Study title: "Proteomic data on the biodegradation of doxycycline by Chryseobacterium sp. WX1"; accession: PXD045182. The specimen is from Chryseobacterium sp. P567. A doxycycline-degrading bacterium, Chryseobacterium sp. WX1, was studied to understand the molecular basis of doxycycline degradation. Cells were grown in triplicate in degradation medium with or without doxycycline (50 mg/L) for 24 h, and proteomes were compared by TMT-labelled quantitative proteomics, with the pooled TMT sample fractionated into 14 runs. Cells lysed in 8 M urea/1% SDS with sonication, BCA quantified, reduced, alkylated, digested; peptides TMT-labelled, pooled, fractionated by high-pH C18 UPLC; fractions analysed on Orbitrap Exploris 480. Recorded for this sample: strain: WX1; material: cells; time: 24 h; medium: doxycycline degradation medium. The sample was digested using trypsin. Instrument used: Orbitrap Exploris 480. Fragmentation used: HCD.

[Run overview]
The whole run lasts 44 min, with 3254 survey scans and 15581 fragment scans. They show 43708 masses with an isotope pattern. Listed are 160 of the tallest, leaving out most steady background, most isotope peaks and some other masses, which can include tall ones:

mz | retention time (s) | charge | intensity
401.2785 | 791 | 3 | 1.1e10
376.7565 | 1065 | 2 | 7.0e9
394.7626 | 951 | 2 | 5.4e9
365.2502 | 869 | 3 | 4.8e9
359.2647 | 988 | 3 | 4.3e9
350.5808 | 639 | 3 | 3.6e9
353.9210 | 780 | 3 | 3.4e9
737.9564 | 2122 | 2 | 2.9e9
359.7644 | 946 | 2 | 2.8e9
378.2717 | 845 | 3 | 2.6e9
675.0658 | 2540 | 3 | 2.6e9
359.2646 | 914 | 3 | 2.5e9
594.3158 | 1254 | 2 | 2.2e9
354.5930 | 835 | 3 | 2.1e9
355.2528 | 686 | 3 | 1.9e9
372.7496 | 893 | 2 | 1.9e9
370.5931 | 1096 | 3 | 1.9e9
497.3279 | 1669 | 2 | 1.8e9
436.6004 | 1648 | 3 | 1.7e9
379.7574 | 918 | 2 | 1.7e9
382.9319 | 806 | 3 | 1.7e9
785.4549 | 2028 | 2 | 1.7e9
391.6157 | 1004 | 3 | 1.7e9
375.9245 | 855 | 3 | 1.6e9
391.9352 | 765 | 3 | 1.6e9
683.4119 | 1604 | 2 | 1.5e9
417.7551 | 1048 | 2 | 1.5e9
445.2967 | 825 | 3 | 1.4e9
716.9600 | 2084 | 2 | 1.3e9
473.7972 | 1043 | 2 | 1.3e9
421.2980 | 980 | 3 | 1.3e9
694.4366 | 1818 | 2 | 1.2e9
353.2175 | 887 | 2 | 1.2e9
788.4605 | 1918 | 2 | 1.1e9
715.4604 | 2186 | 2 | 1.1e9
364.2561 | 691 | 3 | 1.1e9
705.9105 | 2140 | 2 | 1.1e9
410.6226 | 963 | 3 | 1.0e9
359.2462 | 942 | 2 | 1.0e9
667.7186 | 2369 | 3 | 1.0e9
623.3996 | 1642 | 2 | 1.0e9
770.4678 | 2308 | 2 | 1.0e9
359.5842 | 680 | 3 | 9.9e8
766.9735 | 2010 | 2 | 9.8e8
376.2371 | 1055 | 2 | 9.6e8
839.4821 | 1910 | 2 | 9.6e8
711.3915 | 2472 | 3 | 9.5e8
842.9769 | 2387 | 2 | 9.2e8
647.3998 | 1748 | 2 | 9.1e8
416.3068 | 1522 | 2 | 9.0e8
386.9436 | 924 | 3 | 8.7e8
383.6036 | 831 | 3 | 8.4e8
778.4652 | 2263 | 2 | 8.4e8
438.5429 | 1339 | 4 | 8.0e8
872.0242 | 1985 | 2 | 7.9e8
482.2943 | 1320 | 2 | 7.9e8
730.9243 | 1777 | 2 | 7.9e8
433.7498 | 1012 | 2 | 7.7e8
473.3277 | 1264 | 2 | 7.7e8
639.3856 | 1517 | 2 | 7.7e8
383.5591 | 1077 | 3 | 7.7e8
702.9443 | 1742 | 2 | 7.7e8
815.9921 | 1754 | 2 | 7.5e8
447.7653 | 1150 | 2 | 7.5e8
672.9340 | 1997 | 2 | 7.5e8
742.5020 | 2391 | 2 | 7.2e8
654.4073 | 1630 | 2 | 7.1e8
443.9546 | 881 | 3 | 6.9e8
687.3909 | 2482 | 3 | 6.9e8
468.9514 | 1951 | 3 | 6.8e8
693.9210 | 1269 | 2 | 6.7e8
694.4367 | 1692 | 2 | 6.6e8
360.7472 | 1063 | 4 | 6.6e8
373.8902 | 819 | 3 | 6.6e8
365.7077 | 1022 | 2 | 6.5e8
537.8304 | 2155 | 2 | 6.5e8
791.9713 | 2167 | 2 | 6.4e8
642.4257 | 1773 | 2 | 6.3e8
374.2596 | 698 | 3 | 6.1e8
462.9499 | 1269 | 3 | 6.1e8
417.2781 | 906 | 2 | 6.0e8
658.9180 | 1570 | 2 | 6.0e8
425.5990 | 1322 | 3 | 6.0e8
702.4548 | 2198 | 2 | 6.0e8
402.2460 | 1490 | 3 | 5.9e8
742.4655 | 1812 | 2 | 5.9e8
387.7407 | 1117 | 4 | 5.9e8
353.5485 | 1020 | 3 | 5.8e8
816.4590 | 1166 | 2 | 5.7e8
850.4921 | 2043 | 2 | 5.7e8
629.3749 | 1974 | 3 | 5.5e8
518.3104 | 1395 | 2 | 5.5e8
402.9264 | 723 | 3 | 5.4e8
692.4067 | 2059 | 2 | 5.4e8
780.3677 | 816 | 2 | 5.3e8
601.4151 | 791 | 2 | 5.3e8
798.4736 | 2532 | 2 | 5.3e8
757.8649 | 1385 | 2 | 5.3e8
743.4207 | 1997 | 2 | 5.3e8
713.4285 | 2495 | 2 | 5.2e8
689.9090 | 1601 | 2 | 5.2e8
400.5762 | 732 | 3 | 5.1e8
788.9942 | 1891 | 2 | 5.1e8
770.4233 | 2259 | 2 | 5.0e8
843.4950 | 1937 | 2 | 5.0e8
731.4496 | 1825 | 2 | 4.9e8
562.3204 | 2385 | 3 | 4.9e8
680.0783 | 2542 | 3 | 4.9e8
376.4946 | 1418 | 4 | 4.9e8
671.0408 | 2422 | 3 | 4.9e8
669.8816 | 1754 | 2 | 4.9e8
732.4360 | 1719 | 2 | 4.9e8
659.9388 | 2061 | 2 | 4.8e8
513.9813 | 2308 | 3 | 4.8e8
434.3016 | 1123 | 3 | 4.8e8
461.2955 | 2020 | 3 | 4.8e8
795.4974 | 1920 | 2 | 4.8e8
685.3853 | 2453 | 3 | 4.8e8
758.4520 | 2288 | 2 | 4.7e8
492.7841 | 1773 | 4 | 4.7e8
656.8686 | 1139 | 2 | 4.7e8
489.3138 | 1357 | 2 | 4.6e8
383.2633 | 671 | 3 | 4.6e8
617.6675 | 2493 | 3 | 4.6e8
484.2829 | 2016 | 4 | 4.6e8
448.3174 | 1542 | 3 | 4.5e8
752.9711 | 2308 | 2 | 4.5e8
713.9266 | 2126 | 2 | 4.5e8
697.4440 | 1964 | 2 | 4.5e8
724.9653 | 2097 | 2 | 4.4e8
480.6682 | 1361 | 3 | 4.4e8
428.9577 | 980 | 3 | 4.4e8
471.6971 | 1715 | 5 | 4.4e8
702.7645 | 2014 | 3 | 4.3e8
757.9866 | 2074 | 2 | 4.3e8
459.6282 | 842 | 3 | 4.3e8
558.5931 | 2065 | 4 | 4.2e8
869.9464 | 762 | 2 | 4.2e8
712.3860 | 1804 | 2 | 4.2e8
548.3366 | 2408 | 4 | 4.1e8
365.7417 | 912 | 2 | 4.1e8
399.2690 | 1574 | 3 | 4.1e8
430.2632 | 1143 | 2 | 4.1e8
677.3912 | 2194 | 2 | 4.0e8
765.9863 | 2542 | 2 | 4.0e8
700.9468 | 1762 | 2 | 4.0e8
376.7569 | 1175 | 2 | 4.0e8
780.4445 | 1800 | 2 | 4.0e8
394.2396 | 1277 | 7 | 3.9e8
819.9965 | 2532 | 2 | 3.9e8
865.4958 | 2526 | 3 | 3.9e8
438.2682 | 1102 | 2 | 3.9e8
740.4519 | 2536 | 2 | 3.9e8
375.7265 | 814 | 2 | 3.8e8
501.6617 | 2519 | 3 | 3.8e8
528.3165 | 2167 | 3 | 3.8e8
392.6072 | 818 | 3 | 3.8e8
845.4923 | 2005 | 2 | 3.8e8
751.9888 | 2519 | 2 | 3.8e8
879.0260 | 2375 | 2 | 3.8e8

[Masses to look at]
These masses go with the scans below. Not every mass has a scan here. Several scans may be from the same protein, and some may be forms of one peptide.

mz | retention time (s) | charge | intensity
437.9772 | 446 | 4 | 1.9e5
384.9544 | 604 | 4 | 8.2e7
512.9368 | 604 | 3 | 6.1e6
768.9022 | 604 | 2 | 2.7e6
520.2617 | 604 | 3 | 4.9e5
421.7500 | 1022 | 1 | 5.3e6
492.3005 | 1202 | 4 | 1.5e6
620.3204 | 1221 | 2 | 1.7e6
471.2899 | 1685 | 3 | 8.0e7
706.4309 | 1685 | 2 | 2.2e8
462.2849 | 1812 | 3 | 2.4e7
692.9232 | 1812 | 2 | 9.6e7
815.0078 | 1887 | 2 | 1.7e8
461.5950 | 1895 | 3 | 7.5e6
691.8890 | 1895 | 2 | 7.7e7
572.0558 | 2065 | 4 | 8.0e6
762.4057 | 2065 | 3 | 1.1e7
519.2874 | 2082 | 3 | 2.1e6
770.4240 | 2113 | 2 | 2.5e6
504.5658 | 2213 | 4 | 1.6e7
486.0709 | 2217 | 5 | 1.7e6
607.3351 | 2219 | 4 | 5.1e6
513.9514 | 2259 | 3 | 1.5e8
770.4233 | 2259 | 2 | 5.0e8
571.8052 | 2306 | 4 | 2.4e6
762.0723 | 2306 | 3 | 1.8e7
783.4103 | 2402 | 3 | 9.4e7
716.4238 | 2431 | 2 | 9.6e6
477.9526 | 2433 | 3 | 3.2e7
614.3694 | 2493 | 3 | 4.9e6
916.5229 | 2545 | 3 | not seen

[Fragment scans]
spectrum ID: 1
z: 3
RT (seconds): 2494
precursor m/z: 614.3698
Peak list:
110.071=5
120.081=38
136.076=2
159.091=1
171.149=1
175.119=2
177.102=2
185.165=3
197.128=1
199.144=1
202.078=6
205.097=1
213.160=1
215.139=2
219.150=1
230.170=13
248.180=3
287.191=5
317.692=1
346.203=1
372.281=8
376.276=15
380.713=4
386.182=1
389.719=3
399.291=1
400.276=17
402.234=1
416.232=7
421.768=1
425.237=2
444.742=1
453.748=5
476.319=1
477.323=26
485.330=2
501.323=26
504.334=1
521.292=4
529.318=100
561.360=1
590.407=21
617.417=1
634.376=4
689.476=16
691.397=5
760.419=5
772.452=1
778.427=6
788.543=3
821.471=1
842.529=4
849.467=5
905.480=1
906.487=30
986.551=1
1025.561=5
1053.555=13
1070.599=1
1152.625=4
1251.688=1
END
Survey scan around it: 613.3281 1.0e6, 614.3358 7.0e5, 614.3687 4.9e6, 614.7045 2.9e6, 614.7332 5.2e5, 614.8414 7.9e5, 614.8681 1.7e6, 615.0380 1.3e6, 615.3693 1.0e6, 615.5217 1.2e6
Fragment ions: 376.276 -> y1 +K[TMT6plex]; 477.323 -> y2 +T; 590.407 -> y3 +I; 689.476 -> y4 +V; 788.543 -> y5 +V; 521.292 -> b3 +[TMT6plex]-SGF; 634.376 -> b4 +L; 691.397 -> b5 +G; 778.427 -> b6 +S; 849.467 -> b7 +A; 906.487 -> b8 +G; 1053.555 -> b9 +F; 1152.625 -> b10 +V; 1251.688 -> b11 +V; 287.191 -> y3-NH3++; 760.419 -> b6-H2O; 821.471 -> a7; 1025.561 -> a9; 171.149 -> internal-VV-CO; 177.102 -> internal-GF-CO; 185.165 -> internal-VI-CO; 197.128 -> internal-IT-H2O; 199.144 -> internal-VV; 205.097 -> internal-GF; 213.160 -> internal-VI; 215.139 -> internal-IT; 120.081 -> immonium F; 230.170 -> cleaved tag
First choice: [TMT6plex]-SGFLGSAGFVVITK[TMT6plex], very high
Protein: Aminopeptidase P family protein (EU348_03315, A0A411DIP1, Chryseobacterium indologenes)

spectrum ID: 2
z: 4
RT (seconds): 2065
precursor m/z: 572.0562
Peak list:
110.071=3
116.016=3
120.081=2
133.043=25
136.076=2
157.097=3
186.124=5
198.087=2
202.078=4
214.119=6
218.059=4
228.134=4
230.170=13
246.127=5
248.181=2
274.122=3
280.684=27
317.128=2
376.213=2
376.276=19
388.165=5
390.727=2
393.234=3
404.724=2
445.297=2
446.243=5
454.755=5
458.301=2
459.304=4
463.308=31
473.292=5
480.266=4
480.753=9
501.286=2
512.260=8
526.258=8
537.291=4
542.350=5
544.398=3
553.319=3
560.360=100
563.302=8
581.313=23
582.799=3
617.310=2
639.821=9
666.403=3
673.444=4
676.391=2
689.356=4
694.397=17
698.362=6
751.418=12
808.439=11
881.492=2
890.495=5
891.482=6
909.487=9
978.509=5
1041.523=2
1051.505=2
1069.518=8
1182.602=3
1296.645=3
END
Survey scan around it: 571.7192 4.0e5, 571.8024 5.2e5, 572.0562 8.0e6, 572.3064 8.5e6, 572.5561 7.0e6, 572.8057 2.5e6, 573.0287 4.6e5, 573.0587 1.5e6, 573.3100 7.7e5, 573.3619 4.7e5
Fragment ions: 376.276 -> y1 +K[TMT6plex]; 463.308 -> y2 +S; 560.360 -> y3 +P; 280.684 -> y3++; 673.444 -> y4 +I; 890.495 -> y6 +GC[Carbamidomethyl]; 393.234 -> b1 +[TMT6plex]-Y; 480.266 -> b2 +S; 581.313 -> b3 +T; 694.397 -> b4 +L; 751.418 -> b5 +G; 808.439 -> b6 +G; 909.487 -> b7 +T; 1069.518 -> b8 +C[Carbamidomethyl]; 1182.602 -> b9 +L; 1296.645 -> b10 +N; 445.297 -> y2-H2O; 542.350 -> y3-H2O; 563.302 -> b3-H2O; 676.391 -> b4-H2O; 891.482 -> b7-H2O; 1051.505 -> b8-H2O; 553.319 -> a3; 666.403 -> a4; 881.492 -> a7; 1041.523 -> a8; 157.097 -> internal-VG; 186.124 -> internal-NV-CO; 214.119 -> internal-NV; 218.059 -> internal-GC[Carbamidomethyl]; 228.134 -> internal-LN; 246.127 -> internal-C[Carbamidomethyl]L-CO; 274.122 -> internal-C[Carbamidomethyl]L; 317.128 -> internal-VGC[Carbamidomethyl]; 388.165 -> internal-C[Carbamidomethyl]LN; 133.043 -> immonium C(cam); 136.076 -> immonium Y; 230.170 -> cleaved tag
First choice: [TMT6plex]-YSTLGGTC[Carbamidomethyl]LNVGC[Carbamidomethyl]IPSK[TMT6plex], very high
Protein: Dihydrolipoyl dehydrogenase (lpdA, A0A411DQB5, Chryseobacterium indologenes)

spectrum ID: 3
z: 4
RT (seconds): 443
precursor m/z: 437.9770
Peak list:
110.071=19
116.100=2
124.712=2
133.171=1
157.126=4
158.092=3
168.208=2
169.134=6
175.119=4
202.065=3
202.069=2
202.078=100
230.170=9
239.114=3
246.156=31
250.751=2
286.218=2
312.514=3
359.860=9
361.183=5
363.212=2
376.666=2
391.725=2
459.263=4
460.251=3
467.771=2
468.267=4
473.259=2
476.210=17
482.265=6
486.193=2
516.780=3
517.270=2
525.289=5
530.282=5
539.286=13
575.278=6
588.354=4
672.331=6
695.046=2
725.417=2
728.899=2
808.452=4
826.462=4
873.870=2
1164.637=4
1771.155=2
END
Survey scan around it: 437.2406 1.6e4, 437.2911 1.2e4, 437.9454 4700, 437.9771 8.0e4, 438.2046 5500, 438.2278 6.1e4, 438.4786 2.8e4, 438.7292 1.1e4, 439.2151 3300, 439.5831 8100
Fragment ions: 175.119 -> y1 +R; 246.156 -> y2 +A; 361.183 -> y3 +D; 476.210 -> y4 +D; 575.278 -> y5 +V; 672.331 -> y6 +P; 588.354 -> b3 +K[TMT6plex]TE; 725.417 -> b4 +H; 363.212 -> b4++; 826.462 -> b5 +T; 482.265 -> b6++ +H; 539.286 -> b7++ +N; 359.860 -> b7+++; 158.092 -> y1-NH3; 808.452 -> b5-H2O; 473.259 -> b6-H2O++; 530.282 -> b7-H2O++; 239.114 -> internal-HT; 110.071 -> immonium H; 230.170 -> cleaved tag
First choice: K[TMT6plex]TEHTHNPVDDAR, low; else [TMT6plex]-KTEHTHNPVDDAR, very low
Too few site-determining ions to place the modification firmly.
Protein: Exonuclease (AOB46_20425, A0A0N0IU74, Chryseobacterium indologenes)

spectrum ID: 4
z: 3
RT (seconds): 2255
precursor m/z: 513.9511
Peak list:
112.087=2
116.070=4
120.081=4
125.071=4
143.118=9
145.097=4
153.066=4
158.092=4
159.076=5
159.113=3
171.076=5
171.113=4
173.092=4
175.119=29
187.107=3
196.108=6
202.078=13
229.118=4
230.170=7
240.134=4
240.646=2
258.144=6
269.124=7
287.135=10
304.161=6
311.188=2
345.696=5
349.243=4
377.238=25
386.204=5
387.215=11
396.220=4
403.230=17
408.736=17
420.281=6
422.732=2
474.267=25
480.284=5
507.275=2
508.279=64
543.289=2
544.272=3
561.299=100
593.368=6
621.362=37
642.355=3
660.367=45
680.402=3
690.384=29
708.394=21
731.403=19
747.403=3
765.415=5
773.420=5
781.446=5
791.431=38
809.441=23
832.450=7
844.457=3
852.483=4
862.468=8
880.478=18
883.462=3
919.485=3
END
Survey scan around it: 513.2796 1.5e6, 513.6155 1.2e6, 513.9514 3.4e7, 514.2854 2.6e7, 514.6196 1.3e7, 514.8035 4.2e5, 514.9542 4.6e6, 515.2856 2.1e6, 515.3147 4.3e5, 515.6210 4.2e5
Fragment ions: 175.119 -> y1 +R; 304.161 -> y2 +E; 403.230 -> y3 +V; 474.267 -> y4 +A; 561.299 -> y5 +S; 660.367 -> y6 +V; 731.403 -> y7 +A; 832.450 -> y8 +T; 919.485 -> y9 +S; 377.238 -> b1 +[TMT6plex]-F; 508.279 -> b2 +M; 621.362 -> b3 +L; 708.394 -> b4 +S; 809.441 -> b5 +T; 880.478 -> b6 +A; 158.092 -> y1-NH3; 287.135 -> y2-NH3; 386.204 -> y3-NH3; 543.289 -> y5-H2O; 544.272 -> y5-NH3; 642.355 -> y6-H2O; 690.384 -> b4-H2O; 791.431 -> b5-H2O; 862.468 -> b6-H2O; 349.243 -> a1; 480.284 -> a2; 593.368 -> a3; 680.402 -> a4; 781.446 -> a5; 852.483 -> a6; 143.118 -> internal-AV-CO; 145.097 -> internal-TA-CO; 159.076 -> internal-SA; 159.113 -> internal-VS-CO; 171.113 -> internal-AV; 173.092 -> internal-TA; 187.107 -> internal-VS; 229.118 -> internal-VE; 240.134 -> internal-AVS-H2O; 258.144 -> internal-AVS; 112.087 -> immonium R-NH3; 120.081 -> immonium F; 230.170 -> cleaved tag
First choice: [TMT6plex]-FMLSTAVSAVER, very high
Protein: Dihydrolipoyl dehydrogenase (lpdA, A0A411DQB5, Chryseobacterium indologenes)

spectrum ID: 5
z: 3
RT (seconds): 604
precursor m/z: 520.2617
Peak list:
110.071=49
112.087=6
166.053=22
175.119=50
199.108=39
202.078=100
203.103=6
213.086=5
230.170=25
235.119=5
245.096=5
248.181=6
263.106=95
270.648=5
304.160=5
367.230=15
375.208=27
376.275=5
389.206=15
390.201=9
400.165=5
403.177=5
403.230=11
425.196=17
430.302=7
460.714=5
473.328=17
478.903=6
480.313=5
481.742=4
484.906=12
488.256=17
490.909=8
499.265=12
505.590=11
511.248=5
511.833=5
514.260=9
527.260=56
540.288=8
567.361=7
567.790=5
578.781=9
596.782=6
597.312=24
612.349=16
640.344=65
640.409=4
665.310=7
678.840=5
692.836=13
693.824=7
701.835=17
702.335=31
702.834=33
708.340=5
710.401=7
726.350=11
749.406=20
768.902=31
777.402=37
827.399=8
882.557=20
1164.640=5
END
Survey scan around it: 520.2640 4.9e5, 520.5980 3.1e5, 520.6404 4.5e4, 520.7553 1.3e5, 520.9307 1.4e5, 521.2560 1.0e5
Fragment ions: 175.119 -> y1 +R; 304.160 -> y2 +E; 403.230 -> y3 +V; 540.288 -> y4 +H; 270.648 -> y4++; 597.312 -> y5 +G; 726.350 -> y6 +E; 827.399 -> y7 +T; 596.782 -> y10++ +ITE[Cation:Na]; 367.230 -> b1 +[TMT6plex]-H; 480.313 -> b2 +I; 481.742 -> b6++; 578.781 -> b8++ +GH; 692.836 -> b10++ +VE; 708.340 -> y6-H2O; 514.260 -> precursor-H2O+++; 110.071 -> immonium H; 112.087 -> immonium R-NH3; 230.170 -> cleaved tag
First choice: [TMT6plex]-HITETEGHVER with a sodium ion in place of a proton (+21.982 Da); the site is not settled, high
Protein: Ferritin-like domain-containing protein (EU348_22210, A0A411DTP0, Chryseobacterium indologenes)

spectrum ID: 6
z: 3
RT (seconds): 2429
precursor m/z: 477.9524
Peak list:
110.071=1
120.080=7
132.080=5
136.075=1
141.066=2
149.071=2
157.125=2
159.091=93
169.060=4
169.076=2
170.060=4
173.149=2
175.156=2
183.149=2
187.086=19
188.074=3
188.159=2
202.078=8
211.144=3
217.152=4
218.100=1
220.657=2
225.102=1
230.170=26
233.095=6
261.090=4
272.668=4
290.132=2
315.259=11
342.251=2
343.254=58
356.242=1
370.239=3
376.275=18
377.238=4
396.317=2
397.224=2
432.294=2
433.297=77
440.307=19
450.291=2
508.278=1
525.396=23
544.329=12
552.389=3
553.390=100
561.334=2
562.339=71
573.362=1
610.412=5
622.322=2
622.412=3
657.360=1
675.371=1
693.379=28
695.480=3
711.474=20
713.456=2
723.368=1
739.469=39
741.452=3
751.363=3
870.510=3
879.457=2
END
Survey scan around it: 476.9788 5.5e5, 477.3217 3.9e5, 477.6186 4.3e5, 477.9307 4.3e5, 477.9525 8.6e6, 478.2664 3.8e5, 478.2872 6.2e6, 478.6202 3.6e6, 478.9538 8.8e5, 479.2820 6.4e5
Fragment ions: 376.275 -> y1 +K[TMT6plex]; 433.297 -> y2 +G; 217.152 -> y2++; 562.339 -> y3 +E; 693.379 -> y4 +M; 879.457 -> y5 +W; 343.254 -> b1 +[TMT6plex]-L; 440.307 -> b2 +P; 553.390 -> b3 +L; 739.469 -> b4 +W; 870.510 -> b5 +M; 544.329 -> y3-H2O; 272.668 -> y3-H2O++; 675.371 -> y4-H2O; 315.259 -> a1; 525.396 -> a3; 711.474 -> a4; 183.149 -> internal-PL-CO; 211.144 -> internal-PL; 233.095 -> internal-ME-CO; 261.090 -> internal-ME; 397.224 -> internal-PLW; 159.091 -> immonium W; 230.170 -> cleaved tag
First choice: [TMT6plex]-LPLWMEGK[TMT6plex], very high
Protein: Aminopeptidase P family protein (EU348_03315, A0A411DIP1, Chryseobacterium indologenes)

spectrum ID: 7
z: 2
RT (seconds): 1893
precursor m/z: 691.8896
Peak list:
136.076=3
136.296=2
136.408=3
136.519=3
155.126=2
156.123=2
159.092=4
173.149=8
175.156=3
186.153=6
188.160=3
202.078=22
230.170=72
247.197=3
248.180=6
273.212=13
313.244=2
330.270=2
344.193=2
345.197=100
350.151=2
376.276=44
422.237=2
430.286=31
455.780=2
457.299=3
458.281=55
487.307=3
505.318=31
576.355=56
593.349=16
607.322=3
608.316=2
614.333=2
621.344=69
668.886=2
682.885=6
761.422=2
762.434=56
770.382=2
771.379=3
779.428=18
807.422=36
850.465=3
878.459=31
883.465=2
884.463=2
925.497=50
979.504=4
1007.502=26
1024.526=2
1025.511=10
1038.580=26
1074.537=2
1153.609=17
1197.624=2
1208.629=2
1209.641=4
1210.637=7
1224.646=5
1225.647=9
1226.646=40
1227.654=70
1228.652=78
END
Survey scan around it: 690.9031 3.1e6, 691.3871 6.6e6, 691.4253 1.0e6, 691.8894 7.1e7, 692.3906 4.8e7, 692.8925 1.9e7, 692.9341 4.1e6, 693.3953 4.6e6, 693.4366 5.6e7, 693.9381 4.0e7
Fragment ions: 376.276 -> y1 +K[TMT6plex]; 505.318 -> y2 +E; 576.355 -> y3 +A; 762.434 -> y4 +W; 925.497 -> y5 +Y; 1038.580 -> y6 +I; 345.197 -> b1 +[TMT6plex]-D; 458.281 -> b2 +I; 621.344 -> b3 +Y; 807.422 -> b4 +W; 878.459 -> b5 +A; 1007.502 -> b6 +E; 487.307 -> y2-H2O; 430.286 -> a2; 593.349 -> a3; 779.428 -> a4; 850.465 -> a5; 979.504 -> a6; 682.885 -> precursor-H2O++; 350.151 -> internal-YW; 136.076 -> immonium Y; 159.092 -> immonium W; 230.170 -> cleaved tag
First choice: [TMT6plex]-DIYWAEK[TMT6plex], very high
Protein: Ferritin-like domain-containing protein (EU348_22210, A0A411DTP0, Chryseobacterium indologenes)

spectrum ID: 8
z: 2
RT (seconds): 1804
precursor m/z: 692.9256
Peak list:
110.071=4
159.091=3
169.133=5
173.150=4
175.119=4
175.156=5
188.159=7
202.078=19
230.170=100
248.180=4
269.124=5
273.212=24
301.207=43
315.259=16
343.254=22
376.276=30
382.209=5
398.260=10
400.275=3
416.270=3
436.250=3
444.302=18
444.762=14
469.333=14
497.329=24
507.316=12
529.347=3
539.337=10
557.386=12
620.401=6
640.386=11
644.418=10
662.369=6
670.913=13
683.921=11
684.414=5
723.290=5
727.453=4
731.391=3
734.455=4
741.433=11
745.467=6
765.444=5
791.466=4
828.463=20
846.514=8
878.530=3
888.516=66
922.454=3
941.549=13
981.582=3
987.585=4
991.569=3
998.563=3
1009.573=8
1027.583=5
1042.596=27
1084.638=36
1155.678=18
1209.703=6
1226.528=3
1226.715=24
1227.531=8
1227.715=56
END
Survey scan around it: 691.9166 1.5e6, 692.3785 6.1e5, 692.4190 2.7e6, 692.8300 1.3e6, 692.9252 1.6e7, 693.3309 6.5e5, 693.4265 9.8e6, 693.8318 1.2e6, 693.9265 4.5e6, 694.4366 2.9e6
Fragment ions: 376.276 -> y1 +K[TMT6plex]; 507.316 -> y2 +M; 620.401 -> y3 +L; 791.466 -> y5 +GN; 888.516 -> y6 +P; 444.762 -> y6++; 987.585 -> y7 +V; 1084.638 -> y8 +P; 301.207 -> b1 +[TMT6plex]-A; 398.260 -> b2 +P; 497.329 -> b3 +V; 765.444 -> b6 +PGN; 878.530 -> b7 +L; 1009.573 -> b8 +M; 436.250 -> y6-NH3++; 991.569 -> b8-H2O; 273.212 -> a1; 469.333 -> a3; 981.582 -> a8; 683.921 -> precursor-H2O++; 684.414 -> precursor-NH3++; 269.124 -> internal-PGN; 382.209 -> internal-PGNL; 230.170 -> cleaved tag
First choice: [TMT6plex]-APVPGNLMK[TMT6plex], very high
Protein: Aminopeptidase P family protein (EU348_03315, A0A411DIP1, Chryseobacterium indologenes)
Probably mixed in: [TMT6plex]-LTLSTTYK[TMT6plex], 2+, precursor 692.93. Ions: 444.302 -> b2; 539.337 -> y2; 557.386 -> b3; 640.386 -> y3; 644.418 -> b4; 741.433 -> y4; 745.467 -> b5; 828.463 -> y5; 846.514 -> b6; 941.549 -> y6; 1042.596 -> y7

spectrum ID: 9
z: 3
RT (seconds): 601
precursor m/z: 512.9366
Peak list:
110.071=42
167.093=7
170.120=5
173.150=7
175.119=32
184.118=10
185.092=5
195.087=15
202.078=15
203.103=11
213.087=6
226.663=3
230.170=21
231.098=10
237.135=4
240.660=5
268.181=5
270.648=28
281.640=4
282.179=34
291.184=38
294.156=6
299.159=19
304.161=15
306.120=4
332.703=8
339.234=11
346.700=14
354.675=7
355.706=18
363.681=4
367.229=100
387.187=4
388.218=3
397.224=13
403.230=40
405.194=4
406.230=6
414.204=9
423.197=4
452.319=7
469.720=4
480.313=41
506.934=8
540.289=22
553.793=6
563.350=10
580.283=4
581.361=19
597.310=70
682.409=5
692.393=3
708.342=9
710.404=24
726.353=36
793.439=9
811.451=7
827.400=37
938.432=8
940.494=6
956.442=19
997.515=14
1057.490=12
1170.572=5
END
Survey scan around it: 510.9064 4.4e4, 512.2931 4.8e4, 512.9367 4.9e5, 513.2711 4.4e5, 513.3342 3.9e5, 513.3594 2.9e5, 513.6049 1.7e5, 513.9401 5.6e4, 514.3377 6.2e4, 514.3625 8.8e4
Against scan 5, the neutral mass is about 21.98 Da lighter. Shared peaks include scan 5's y1, y2, y3, y4, y4++, y5, y6 and y7.
Fragment ions: 175.119 -> y1 +R; 304.161 -> y2 +E; 403.230 -> y3 +V; 540.289 -> y4 +H; 270.648 -> y4++; 597.310 -> y5 +G; 299.159 -> y5++; 726.353 -> y6 +E; 363.681 -> y6++; 827.400 -> y7 +T; 414.204 -> y7++; 956.442 -> y8 +E; 1057.490 -> y9 +T; 1170.572 -> y10 +I; 367.229 -> b1 +[TMT6plex]-H; 184.118 -> b1++; 480.313 -> b2 +I; 240.660 -> b2++; 581.361 -> b3 +T; 291.184 -> b3++; 710.404 -> b4 +E; 355.706 -> b4++; 811.451 -> b5 +T; 406.230 -> b5++; 940.494 -> b6 +E; 997.515 -> b7 +G; 580.283 -> y5-NH3; 708.342 -> y6-H2O; 354.675 -> y6-H2O++; 405.194 -> y7-H2O++; 938.432 -> y8-H2O; 469.720 -> y8-H2O++; 563.350 -> b3-H2O; 282.179 -> b3-H2O++; 692.393 -> b4-H2O; 346.700 -> b4-H2O++; 793.439 -> b5-H2O; 397.224 -> b5-H2O++; 339.234 -> a1; 452.319 -> a2; 682.409 -> a4; 506.934 -> precursor-H2O+++; 167.093 -> internal-GH-CO; 195.087 -> internal-GH; 203.103 -> internal-TE-CO; 213.087 -> internal-TE-H2O; 231.098 -> internal-TE; 237.135 -> internal-HV; 294.156 -> internal-GHV; 423.197 -> internal-EGHV; 110.071 -> immonium H; 230.170 -> cleaved tag
First choice: [TMT6plex]-HITETEGHVER, very high
Protein: Ferritin-like domain-containing protein (EU348_22210, A0A411DTP0, Chryseobacterium indologenes)

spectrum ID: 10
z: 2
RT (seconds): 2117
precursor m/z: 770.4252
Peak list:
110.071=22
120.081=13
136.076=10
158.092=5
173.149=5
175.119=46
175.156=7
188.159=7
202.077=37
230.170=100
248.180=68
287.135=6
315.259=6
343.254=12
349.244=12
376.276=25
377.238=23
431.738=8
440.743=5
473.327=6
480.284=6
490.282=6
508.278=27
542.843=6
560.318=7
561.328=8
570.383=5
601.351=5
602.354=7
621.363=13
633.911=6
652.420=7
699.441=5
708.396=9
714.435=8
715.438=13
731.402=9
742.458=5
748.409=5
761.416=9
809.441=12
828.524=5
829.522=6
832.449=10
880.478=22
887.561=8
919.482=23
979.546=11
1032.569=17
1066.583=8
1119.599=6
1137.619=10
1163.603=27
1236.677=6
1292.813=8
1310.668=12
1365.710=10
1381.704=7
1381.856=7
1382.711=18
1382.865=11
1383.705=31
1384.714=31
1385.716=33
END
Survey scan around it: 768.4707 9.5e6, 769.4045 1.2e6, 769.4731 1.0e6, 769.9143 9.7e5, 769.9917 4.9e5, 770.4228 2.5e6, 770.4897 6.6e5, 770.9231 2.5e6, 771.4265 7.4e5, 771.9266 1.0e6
The same neutral mass as scan 4, at another charge, but 2 min earlier. The peaks in common include that scan's b3, b4, b5, b6, y1, y7, y8 and y9.
Fragment ions: 175.119 -> y1 +R; 731.402 -> y7; 832.449 -> y8 +T; 919.482 -> y9 +S; 1032.569 -> y10 +L; 1163.603 -> y11 +M; 377.238 -> b1 +[TMT6plex]-F; 508.278 -> b2 +M; 621.363 -> b3 +L; 708.396 -> b4 +S; 809.441 -> b5 +T; 880.478 -> b6 +A; 979.546 -> b7 +V; 1066.583 -> b8 +S; 1137.619 -> b9 +A; 1236.677 -> b10 +V; 158.092 -> y1-NH3; 287.135 -> y2-NH3; 1119.599 -> b9-H2O; 349.244 -> a1; 480.284 -> a2; 761.416 -> precursor-H2O++; 120.081 -> immonium F; 230.170 -> cleaved tag
First choice: [TMT6plex]-FMLSTAVSAVER, very high
Protein: Dihydrolipoyl dehydrogenase (lpdA, A0A411DQB5, Chryseobacterium indologenes)

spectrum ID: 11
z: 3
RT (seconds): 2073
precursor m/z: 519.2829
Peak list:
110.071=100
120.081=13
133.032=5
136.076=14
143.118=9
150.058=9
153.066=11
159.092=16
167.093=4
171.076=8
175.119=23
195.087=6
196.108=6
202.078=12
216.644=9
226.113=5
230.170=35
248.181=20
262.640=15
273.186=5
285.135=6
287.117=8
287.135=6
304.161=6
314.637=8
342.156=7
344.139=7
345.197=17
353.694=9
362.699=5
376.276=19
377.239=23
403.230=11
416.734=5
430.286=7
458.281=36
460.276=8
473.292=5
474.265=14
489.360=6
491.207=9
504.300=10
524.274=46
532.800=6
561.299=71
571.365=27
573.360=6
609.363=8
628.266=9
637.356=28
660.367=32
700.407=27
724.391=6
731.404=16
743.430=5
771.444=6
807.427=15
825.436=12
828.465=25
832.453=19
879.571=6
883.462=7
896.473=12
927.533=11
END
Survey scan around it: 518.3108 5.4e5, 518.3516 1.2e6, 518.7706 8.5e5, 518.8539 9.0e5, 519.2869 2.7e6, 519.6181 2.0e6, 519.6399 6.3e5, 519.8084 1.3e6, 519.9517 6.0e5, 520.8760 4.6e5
Compared with scan 10, the neutral mass is about 15.99 Da heavier. Shared peaks include that scan's b1, y1, y7 and y8. Shifted by that mass: scan 10's b2 to 524.274, b3 to 637.356, b4 to 724.391, b5 to 825.436, b6 to 896.473.
Fragment ions: 175.119 -> y1 +R; 304.161 -> y2 +E; 403.230 -> y3 +V; 474.265 -> y4 +A; 561.299 -> y5 +S; 660.367 -> y6 +V; 731.404 -> y7 +A; 832.453 -> y8 +T; 416.734 -> y8++; 377.239 -> b1 +[TMT6plex]-F; 524.274 -> b2 +M[Oxidation]; 637.356 -> b3 +L; 724.391 -> b4 +S; 825.436 -> b5 +T; 896.473 -> b6 +A; 287.135 -> y2-NH3; 460.276 -> b2-CH4SO; 573.360 -> b3-CH4SO; 807.427 -> b5-H2O; 609.363 -> a3; 120.081 -> immonium F; 230.170 -> cleaved tag
First choice: [TMT6plex]-FM[Oxidation]LSTAVSAVER, very high
Protein: Dihydrolipoyl dehydrogenase (lpdA, A0A411DQB5, Chryseobacterium indologenes)

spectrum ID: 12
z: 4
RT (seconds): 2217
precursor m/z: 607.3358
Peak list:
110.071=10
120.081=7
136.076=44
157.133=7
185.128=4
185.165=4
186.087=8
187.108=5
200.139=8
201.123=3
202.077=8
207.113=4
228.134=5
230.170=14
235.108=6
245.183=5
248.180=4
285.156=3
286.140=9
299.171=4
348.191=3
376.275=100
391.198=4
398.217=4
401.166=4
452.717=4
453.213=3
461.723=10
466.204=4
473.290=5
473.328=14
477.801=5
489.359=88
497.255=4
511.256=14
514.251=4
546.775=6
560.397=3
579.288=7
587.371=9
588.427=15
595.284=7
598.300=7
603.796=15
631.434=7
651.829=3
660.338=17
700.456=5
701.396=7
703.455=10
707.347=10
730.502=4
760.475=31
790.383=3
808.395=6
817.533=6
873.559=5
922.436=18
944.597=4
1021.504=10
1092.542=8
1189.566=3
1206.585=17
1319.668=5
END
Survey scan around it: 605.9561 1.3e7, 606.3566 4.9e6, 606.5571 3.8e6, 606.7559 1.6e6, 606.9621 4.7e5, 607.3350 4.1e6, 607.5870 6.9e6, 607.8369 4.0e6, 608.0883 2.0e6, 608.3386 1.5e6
Fragment ions: 376.275 -> y1 +K[TMT6plex]; 489.359 -> y2 +I; 245.183 -> y2++; 588.427 -> y3 +V; 703.455 -> y4 +D; 760.475 -> y5 +G; 873.559 -> y6 +I; 944.597 -> y7 +A; 466.204 -> b4; 579.288 -> b5 +L; 707.347 -> b6 +Q; 808.395 -> b7 +T; 922.436 -> b8 +N; 461.723 -> b8++; 1021.504 -> b9 +V; 511.256 -> b9++; 1092.542 -> b10 +A; 546.775 -> b10++; 1206.585 -> b11 +N; 603.796 -> b11++; 1319.668 -> b12 +I; 660.338 -> b12++; 790.383 -> b7-H2O; 452.717 -> b8-H2O++; 453.213 -> b8-NH3++; 1189.566 -> b11-NH3; 595.284 -> b11-NH3++; 651.829 -> b12-NH3++; 157.133 -> internal-AI-CO; 185.128 -> internal-AI; 186.087 -> internal-AN; 200.139 -> internal-NI-CO; 207.113 -> internal-YA-CO; 228.134 -> internal-NI; 235.108 -> internal-YA; 285.156 -> internal-NVA; 286.140 -> internal-IGD; 299.171 -> internal-ANI; 348.191 -> internal-IYA; 391.198 -> internal-NIY; 110.071 -> immonium H; 136.076 -> immonium Y; 230.170 -> cleaved tag
First choice: VNDHLQTNVANIYAIGDVIK[TMT6plex], very high
Protein: Dihydrolipoyl dehydrogenase (lpdA, A0A411DQB5, Chryseobacterium indologenes)

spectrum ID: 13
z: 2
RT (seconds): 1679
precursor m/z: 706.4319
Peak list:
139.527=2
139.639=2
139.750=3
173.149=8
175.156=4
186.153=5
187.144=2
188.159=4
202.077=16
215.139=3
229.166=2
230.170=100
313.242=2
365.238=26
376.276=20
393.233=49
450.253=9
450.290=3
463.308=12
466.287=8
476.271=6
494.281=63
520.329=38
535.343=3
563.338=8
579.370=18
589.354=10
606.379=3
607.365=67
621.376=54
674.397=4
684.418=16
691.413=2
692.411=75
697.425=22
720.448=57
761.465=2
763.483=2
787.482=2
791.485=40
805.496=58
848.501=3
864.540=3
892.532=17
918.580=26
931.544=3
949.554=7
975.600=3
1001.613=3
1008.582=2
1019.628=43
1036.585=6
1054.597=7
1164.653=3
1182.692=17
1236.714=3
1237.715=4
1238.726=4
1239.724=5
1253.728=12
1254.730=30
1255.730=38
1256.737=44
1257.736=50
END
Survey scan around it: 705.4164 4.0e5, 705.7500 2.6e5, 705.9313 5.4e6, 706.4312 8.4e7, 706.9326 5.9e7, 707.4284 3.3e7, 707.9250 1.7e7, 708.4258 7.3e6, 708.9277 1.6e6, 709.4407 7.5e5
Fragment ions: 376.276 -> y1 +K[TMT6plex]; 463.308 -> y2 +S; 520.329 -> y3 +G; 621.376 -> y4 +T; 692.411 -> y5 +A; 805.496 -> y6 +I; 918.580 -> y7 +I; 1019.628 -> y8 +T; 393.233 -> b1 +[TMT6plex]-Y; 494.281 -> b2 +T; 607.365 -> b3 +I; 720.448 -> b4 +I; 791.485 -> b5 +A; 892.532 -> b6 +T; 949.554 -> b7 +G; 1036.585 -> b8 +S; 674.397 -> y5-H2O; 787.482 -> y6-H2O; 1001.613 -> y8-H2O; 476.271 -> b2-H2O; 589.354 -> b3-H2O; 931.544 -> b7-H2O; 365.238 -> a1; 466.287 -> a2; 579.370 -> a3; 864.540 -> a6; 697.425 -> precursor-H2O++; 187.144 -> internal-TI-CO; 215.139 -> internal-TI; 230.170 -> cleaved tag
First choice: [TMT6plex]-YTIIATGSK[TMT6plex], very high
Protein: Dihydrolipoyl dehydrogenase (lpdA, A0A411DQB5, Chryseobacterium indologenes)

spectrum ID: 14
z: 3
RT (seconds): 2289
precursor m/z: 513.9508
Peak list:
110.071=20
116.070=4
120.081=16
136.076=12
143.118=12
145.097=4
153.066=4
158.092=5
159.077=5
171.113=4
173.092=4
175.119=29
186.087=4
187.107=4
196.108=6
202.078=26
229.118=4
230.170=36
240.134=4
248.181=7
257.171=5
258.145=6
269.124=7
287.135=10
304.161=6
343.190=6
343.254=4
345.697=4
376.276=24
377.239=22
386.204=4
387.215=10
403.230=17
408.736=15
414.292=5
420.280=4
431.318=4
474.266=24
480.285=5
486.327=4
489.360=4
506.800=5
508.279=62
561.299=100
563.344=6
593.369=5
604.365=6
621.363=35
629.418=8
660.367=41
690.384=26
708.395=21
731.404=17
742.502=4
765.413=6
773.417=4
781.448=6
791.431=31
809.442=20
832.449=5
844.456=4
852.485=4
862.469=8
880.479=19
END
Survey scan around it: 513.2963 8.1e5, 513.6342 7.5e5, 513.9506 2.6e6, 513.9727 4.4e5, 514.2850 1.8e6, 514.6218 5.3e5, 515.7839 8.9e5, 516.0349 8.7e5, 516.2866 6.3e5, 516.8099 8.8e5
The same precursor as scan 4. Recurring here: that scan's y1, y2, y3, y4, y5, y6, y7 and y8.
Fragment ions: 175.119 -> y1 +R; 304.161 -> y2 +E; 403.230 -> y3 +V; 474.266 -> y4 +A; 561.299 -> y5 +S; 660.367 -> y6 +V; 731.404 -> y7 +A; 832.449 -> y8 +T; 377.239 -> b1 +[TMT6plex]-F; 508.279 -> b2 +M; 621.363 -> b3 +L; 708.395 -> b4 +S; 809.442 -> b5 +T; 880.479 -> b6 +A; 158.092 -> y1-NH3; 287.135 -> y2-NH3; 386.204 -> y3-NH3; 690.384 -> b4-H2O; 791.431 -> b5-H2O; 862.469 -> b6-H2O; 480.285 -> a2; 593.369 -> a3; 781.448 -> a5; 852.485 -> a6; 143.118 -> internal-AV-CO; 145.097 -> internal-TA-CO; 159.077 -> internal-SA; 171.113 -> internal-AV; 173.092 -> internal-TA; 187.107 -> internal-VS; 229.118 -> internal-VE; 240.134 -> internal-AVS-H2O; 258.145 -> internal-AVS; 120.081 -> immonium F; 230.170 -> cleaved tag
First choice: [TMT6plex]-FMLSTAVSAVER, very high
Protein: Dihydrolipoyl dehydrogenase (lpdA, A0A411DQB5, Chryseobacterium indologenes)

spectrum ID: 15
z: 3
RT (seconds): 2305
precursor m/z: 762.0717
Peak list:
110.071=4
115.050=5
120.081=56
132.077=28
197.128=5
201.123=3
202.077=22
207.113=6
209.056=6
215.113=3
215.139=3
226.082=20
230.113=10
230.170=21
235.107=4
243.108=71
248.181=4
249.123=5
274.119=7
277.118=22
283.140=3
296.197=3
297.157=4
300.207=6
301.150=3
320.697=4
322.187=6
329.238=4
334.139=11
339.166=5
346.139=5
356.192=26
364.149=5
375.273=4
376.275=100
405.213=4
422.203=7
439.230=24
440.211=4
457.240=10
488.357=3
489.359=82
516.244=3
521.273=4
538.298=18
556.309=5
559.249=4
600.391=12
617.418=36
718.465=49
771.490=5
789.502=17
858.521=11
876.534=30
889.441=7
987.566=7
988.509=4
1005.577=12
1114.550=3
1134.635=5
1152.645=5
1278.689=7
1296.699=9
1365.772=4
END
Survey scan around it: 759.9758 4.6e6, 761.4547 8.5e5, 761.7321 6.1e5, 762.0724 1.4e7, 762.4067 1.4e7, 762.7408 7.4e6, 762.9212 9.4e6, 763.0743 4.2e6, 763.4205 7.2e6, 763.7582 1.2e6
Fragment ions: 376.275 -> y1 +K[TMT6plex]; 489.359 -> y2 +I; 617.418 -> y3 +Q; 718.465 -> y4 +T; 789.502 -> y5 +A; 876.534 -> y6 +S; 1005.577 -> y7 +E; 1152.645 -> y8 +F; 1296.699 -> y10 +GS; 243.108 -> b2 +NQ; 356.192 -> b3 +I; 457.240 -> b4 +T; 556.309 -> b5 +V; 889.441 -> b8 +FEG; 988.509 -> b9 +V; 600.391 -> y3-NH3; 771.490 -> y5-H2O; 858.521 -> y6-H2O; 987.566 -> y7-H2O; 1134.635 -> y8-H2O; 1278.689 -> y10-H2O; 226.082 -> b2-NH3; 339.166 -> b3-NH3; 439.230 -> b4-H2O; 440.211 -> b4-NH3; 538.298 -> b5-H2O; 1114.550 -> b11-H2O; 215.113 -> a2; 197.128 -> internal-IT-H2O; 201.123 -> internal-TV; 207.113 -> internal-SF-CO; 215.139 -> internal-IT; 230.113 -> internal-TQ; 235.107 -> internal-SF; 249.123 -> internal-FE-CO; 277.118 -> internal-FE; 283.140 -> internal-ATQ-H2O; 301.150 -> internal-ATQ; 334.139 -> internal-FEG; 346.139 -> internal-SFE-H2O; 364.149 -> internal-SFE; 120.081 -> immonium F; 230.170 -> cleaved tag
First choice: NQITVFEGVGSFESATQIK[TMT6plex], very high
Protein: Dihydrolipoyl dehydrogenase (lpdA, A0A411DQB5, Chryseobacterium indologenes)

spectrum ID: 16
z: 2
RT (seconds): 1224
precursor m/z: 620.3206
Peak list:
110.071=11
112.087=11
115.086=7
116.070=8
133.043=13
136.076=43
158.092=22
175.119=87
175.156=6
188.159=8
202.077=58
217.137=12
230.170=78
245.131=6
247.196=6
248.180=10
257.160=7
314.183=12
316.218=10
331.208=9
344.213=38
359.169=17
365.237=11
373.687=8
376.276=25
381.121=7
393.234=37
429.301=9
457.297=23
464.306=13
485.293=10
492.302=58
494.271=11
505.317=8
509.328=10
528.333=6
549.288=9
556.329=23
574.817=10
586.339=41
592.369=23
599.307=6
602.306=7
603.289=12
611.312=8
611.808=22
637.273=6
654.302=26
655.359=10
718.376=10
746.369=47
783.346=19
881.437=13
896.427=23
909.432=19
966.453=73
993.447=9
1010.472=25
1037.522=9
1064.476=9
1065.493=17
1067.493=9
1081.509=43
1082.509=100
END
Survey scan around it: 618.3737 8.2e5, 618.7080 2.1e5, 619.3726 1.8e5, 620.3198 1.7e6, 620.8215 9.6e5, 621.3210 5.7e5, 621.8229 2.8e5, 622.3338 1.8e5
Fragment ions: 175.119 -> y1 +R; 331.208 -> y3 +GV; 494.271 -> y4 +Y; 654.302 -> y5 +C[Carbamidomethyl]; 783.346 -> y6 +E; 896.427 -> y7 +I; 344.213 -> b1 +[TMT6plex]-N; 457.297 -> b2 +I; 586.339 -> b3 +E; 746.369 -> b4 +C[Carbamidomethyl]; 909.432 -> b5 +Y; 966.453 -> b6 +G; 158.092 -> y1-NH3; 257.160 -> y2-NH3; 314.183 -> y3-NH3; 637.273 -> y5-NH3; 316.218 -> a1; 429.301 -> a2; 718.376 -> a4; 881.437 -> a5; 611.312 -> precursor-H2O++; 611.808 -> precursor-NH3++; 381.121 -> internal-C[Carbamidomethyl]YG; 112.087 -> immonium R-NH3; 133.043 -> immonium C(cam); 136.076 -> immonium Y; 230.170 -> cleaved tag
First choice: [TMT6plex]-NIEC[Carbamidomethyl]YGVR, very high
Protein: ATP-dependent 6-phosphofructokinase (pfkA, A0A411DKE8, Chryseobacterium indologenes)

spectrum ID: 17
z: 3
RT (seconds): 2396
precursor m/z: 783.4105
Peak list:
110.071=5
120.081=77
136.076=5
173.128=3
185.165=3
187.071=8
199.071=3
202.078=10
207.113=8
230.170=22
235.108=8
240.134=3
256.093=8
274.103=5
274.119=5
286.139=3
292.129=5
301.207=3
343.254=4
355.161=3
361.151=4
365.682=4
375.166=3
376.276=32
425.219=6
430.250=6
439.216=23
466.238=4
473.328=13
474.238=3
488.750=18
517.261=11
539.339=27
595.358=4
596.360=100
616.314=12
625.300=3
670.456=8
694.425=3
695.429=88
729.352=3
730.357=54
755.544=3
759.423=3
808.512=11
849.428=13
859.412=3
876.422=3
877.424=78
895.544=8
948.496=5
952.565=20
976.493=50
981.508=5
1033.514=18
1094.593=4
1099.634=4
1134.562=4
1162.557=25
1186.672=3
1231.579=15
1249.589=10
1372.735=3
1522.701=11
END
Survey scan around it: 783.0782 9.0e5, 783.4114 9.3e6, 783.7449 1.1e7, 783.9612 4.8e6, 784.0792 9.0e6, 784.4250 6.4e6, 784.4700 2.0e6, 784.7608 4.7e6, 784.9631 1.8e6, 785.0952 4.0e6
Fragment ions: 376.276 -> y1 +K[TMT6plex]; 539.339 -> y2 +Y; 596.360 -> y3 +G; 695.429 -> y4 +V; 808.512 -> y5 +I; 895.544 -> y6 +S; 952.565 -> y7 +G; 1099.634 -> y8 +F; 1186.672 -> y9 +S; 1372.735 -> y11 +GE; 301.207 -> b1 +[TMT6plex]-A; 430.250 -> b2 +E; 616.314 -> b4 +GE; 730.357 -> b5 +N; 877.424 -> b6 +F; 976.493 -> b7 +V; 1033.514 -> b8 +G; 1162.557 -> b9 +E; 1249.589 -> b10 +S; 859.412 -> b6-H2O; 1231.579 -> b10-H2O; 1522.701 -> b13-H2O; 849.428 -> a6; 948.496 -> a7; 1134.562 -> a9; 187.071 -> internal-EG; 207.113 -> internal-SF-CO; 235.108 -> internal-SF; 256.093 -> internal-GES-H2O; 274.103 -> internal-GES; 274.119 -> internal-SFG-H2O; 286.139 -> internal-VGE; 292.129 -> internal-SFG; 120.081 -> immonium F; 136.076 -> immonium Y; 230.170 -> cleaved tag
First choice: [TMT6plex]-AEGENFVGESFGSIVGYK[TMT6plex], very high
Protein: Aminopeptidase P family protein (EU348_03315, A0A411DIP1, Chryseobacterium indologenes)

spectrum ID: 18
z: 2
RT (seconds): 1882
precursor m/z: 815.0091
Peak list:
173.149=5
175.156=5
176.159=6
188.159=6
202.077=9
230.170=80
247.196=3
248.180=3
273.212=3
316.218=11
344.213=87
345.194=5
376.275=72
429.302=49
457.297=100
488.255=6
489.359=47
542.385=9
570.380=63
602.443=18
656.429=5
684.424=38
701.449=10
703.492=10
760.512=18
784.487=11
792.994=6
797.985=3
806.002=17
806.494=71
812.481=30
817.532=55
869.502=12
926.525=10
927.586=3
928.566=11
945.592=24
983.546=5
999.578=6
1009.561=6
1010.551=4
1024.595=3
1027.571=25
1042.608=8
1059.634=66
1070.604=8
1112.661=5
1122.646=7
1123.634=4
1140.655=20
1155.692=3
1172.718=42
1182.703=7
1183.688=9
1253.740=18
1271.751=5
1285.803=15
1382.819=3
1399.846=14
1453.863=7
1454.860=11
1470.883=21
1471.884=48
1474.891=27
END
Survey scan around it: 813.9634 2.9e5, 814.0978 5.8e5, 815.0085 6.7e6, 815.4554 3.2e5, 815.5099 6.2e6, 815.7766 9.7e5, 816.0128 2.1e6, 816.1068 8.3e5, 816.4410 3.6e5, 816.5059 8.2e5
Fragment ions: 376.275 -> y1 +K[TMT6plex]; 489.359 -> y2 +L; 602.443 -> y3 +I; 703.492 -> y4 +T; 760.512 -> y5 +G; 817.532 -> y6 +G; 945.592 -> y7 +Q; 1059.634 -> y8 +N; 1172.718 -> y9 +I; 1285.803 -> y10 +I; 344.213 -> b1 +[TMT6plex]-N; 457.297 -> b2 +I; 570.380 -> b3 +I; 684.424 -> b4 +N; 812.481 -> b5 +Q; 869.502 -> b6 +G; 926.525 -> b7 +G; 1027.571 -> b8 +T; 1140.655 -> b9 +I; 1253.740 -> b10 +L; 927.586 -> y7-H2O; 928.566 -> y7-NH3; 1042.608 -> y8-NH3; 1155.692 -> y9-NH3; 1009.561 -> b8-H2O; 1010.551 -> b8-NH3; 1122.646 -> b9-H2O; 1123.634 -> b9-NH3; 316.218 -> a1; 429.302 -> a2; 542.385 -> a3; 656.429 -> a4; 784.487 -> a5; 999.578 -> a8; 1112.661 -> a9; 806.002 -> precursor-H2O++; 806.494 -> precursor-NH3++; 230.170 -> cleaved tag
First choice: [TMT6plex]-NIINQGGTILK[TMT6plex], very high
Protein: ATP-dependent 6-phosphofructokinase (pfkA, A0A411DKE8, Chryseobacterium indologenes)

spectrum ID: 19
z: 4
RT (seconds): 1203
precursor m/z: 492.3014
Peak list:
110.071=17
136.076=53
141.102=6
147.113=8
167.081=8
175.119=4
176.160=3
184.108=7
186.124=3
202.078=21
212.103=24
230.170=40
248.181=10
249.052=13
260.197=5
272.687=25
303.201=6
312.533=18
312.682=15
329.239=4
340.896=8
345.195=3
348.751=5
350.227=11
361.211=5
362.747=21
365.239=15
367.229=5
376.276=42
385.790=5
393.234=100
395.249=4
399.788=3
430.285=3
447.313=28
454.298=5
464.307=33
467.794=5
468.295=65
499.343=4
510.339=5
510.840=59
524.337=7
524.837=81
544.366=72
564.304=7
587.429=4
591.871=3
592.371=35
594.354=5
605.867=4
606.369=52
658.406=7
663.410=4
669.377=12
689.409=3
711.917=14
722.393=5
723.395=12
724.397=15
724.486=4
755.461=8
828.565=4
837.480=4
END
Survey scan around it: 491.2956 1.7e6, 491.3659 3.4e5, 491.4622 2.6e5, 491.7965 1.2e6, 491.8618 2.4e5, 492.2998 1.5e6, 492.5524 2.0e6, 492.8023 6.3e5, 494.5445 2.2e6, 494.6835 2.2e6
Fragment ions: 376.276 -> y1 +K[TMT6plex]; 447.313 -> y2 +A; 544.366 -> y3 +P; 272.687 -> y3++; 658.406 -> y4 +N; 755.461 -> y5 +P; 367.229 -> b1 +[TMT6plex]-H; 724.486 -> b2 +K[TMT6plex]; 362.747 -> b2++; 468.295 -> b4++ +PN; 312.533 -> b4+++; 524.837 -> b5++ +L; 350.227 -> b5+++; 606.369 -> b6++ +Y; 711.917 -> b8++ +PN; 430.285 -> y2-NH3; 184.108 -> internal-PN-CO; 212.103 -> internal-PN; 110.071 -> immonium H; 136.076 -> immonium Y; 230.170 -> cleaved tag
First choice: [TMT6plex]-HK[TMT6plex]PNLYPNPAK[TMT6plex], very high
Protein: T9SS type A sorting domain-containing protein (EU348_01835, A0A411DHX3, Chryseobacterium indologenes)

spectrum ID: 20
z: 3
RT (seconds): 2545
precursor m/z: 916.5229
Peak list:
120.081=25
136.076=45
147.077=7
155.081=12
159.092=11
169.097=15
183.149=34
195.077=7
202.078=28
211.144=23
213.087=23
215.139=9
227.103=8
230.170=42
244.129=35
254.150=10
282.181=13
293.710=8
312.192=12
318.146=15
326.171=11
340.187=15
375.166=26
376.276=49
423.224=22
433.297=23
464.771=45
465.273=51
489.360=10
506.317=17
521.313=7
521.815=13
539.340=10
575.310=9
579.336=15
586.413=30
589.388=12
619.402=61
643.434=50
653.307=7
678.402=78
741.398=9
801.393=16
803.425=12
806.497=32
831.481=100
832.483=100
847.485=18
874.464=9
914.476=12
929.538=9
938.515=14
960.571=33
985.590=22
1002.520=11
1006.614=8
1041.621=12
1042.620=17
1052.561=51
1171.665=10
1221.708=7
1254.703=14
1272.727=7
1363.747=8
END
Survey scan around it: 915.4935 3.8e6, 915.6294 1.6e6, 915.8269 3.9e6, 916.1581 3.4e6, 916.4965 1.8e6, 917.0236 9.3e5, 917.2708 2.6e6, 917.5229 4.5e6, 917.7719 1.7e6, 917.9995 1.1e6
Fragment ions: 376.276 -> y1 +K[TMT6plex]; 433.297 -> y2 +G; 589.388 -> y4 +GV; 985.590 -> y8; 1171.665 -> y9 +W; 847.485 -> b5; 960.571 -> b6 +I; 1254.703 -> y10-H2O; 136.076 -> immonium Y; 159.092 -> immonium W; 230.170 -> cleaved tag
First choice: [TMT6plex]-INYNLIPGVVYTWPEVAGVGK[TMT6plex], moderate
Protein: Dihydrolipoyl dehydrogenase (lpdA, A0A411DQB5, Chryseobacterium indologenes), if the peptide is right

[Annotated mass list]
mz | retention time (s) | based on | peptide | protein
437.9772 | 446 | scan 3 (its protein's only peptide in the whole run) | K[TMT6plex]TEHTHNPVDDAR (site uncertain) | Exonuclease (A0A0N0IU74) (rests on one peptide)
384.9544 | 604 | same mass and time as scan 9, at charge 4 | [TMT6plex]-HITETEGHVER | Ferritin-like domain-containing protein (A0A411DTP0)
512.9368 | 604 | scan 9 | [TMT6plex]-HITETEGHVER | Ferritin-like domain-containing protein (A0A411DTP0)
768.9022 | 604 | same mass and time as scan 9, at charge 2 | [TMT6plex]-HITETEGHVER | Ferritin-like domain-containing protein (A0A411DTP0)
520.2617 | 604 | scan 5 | [TMT6plex]-HITETEGHVER, carrying a sodium ion in place of a proton (+21.982 Da) at an undetermined site | Ferritin-like domain-containing protein (A0A411DTP0)
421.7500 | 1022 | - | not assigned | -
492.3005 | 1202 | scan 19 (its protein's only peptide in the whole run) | [TMT6plex]-HK[TMT6plex]PNLYPNPAK[TMT6plex] | T9SS type A sorting domain-containing protein (A0A411DHX3) (rests on one peptide)
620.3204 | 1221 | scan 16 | [TMT6plex]-NIEC[Carbamidomethyl]YGVR | pfkA
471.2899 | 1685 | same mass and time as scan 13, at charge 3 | [TMT6plex]-YTIIATGSK[TMT6plex] | lpdA
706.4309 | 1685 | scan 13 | [TMT6plex]-YTIIATGSK[TMT6plex] | lpdA
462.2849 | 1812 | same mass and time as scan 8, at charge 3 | [TMT6plex]-APVPGNLMK[TMT6plex] | Aminopeptidase P family protein (A0A411DIP1)
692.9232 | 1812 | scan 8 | [TMT6plex]-APVPGNLMK[TMT6plex] | Aminopeptidase P family protein (A0A411DIP1)
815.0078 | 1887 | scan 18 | [TMT6plex]-NIINQGGTILK[TMT6plex] | pfkA
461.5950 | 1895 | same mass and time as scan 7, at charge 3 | [TMT6plex]-DIYWAEK[TMT6plex] | Ferritin-like domain-containing protein (A0A411DTP0)
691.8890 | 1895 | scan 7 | [TMT6plex]-DIYWAEK[TMT6plex] | Ferritin-like domain-containing protein (A0A411DTP0)
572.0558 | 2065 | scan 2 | [TMT6plex]-YSTLGGTC[Carbamidomethyl]LNVGC[Carbamidomethyl]IPSK[TMT6plex] | lpdA
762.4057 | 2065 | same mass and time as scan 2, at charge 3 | [TMT6plex]-YSTLGGTC[Carbamidomethyl]LNVGC[Carbamidomethyl]IPSK[TMT6plex] | lpdA
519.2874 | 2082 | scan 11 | [TMT6plex]-FM[Oxidation]LSTAVSAVER | lpdA
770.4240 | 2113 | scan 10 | [TMT6plex]-FMLSTAVSAVER | lpdA
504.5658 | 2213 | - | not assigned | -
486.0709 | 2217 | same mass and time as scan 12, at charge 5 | VNDHLQTNVANIYAIGDVIK[TMT6plex] | lpdA
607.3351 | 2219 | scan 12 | VNDHLQTNVANIYAIGDVIK[TMT6plex] | lpdA
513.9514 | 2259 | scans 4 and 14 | [TMT6plex]-FMLSTAVSAVER | lpdA
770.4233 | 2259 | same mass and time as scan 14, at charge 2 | [TMT6plex]-FMLSTAVSAVER | lpdA
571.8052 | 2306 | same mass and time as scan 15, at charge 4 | NQITVFEGVGSFESATQIK[TMT6plex] | lpdA
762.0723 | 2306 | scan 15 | NQITVFEGVGSFESATQIK[TMT6plex] | lpdA
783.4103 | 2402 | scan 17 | [TMT6plex]-AEGENFVGESFGSIVGYK[TMT6plex] | Aminopeptidase P family protein (A0A411DIP1)
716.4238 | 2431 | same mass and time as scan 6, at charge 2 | [TMT6plex]-LPLWMEGK[TMT6plex] | Aminopeptidase P family protein (A0A411DIP1)
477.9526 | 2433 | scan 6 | [TMT6plex]-LPLWMEGK[TMT6plex] | Aminopeptidase P family protein (A0A411DIP1)
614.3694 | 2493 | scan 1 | [TMT6plex]-SGFLGSAGFVVITK[TMT6plex] | Aminopeptidase P family protein (A0A411DIP1)
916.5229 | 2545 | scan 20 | [TMT6plex]-INYNLIPGVVYTWPEVAGVGK[TMT6plex] (uncertain) | lpdA, if the peptide is right

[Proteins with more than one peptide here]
- Scans 1, 6, 8 and 17: 4 peptides of Aminopeptidase P family protein (EU348_03315, A0A411DIP1, Chryseobacterium indologenes). These scans cover residues 46-59, 289-297, 349-366 and 452-459 of its 589 residues.
- Scans 2, 4, 10, 11, 12, 13, 14 and 15: 5 peptides of Dihydrolipoyl dehydrogenase (lpdA, A0A411DQB5, Chryseobacterium indologenes). These scans cover residues 35-51, 106-124, 139-147, 232-243 and 297-316 of its 467 residues. Scan 20 may belong here too.
- Scans 5, 7 and 9: 2 peptides of Ferritin-like domain-containing protein (EU348_22210, A0A411DTP0, Chryseobacterium indologenes). These scans cover residues 44-50 and 75-85 of its 190 residues.
- Scans 16 and 18: 2 peptides of ATP-dependent 6-phosphofructokinase (pfkA, A0A411DKE8, Chryseobacterium indologenes). These scans cover residues 36-43 and 64-74 of its 328 residues.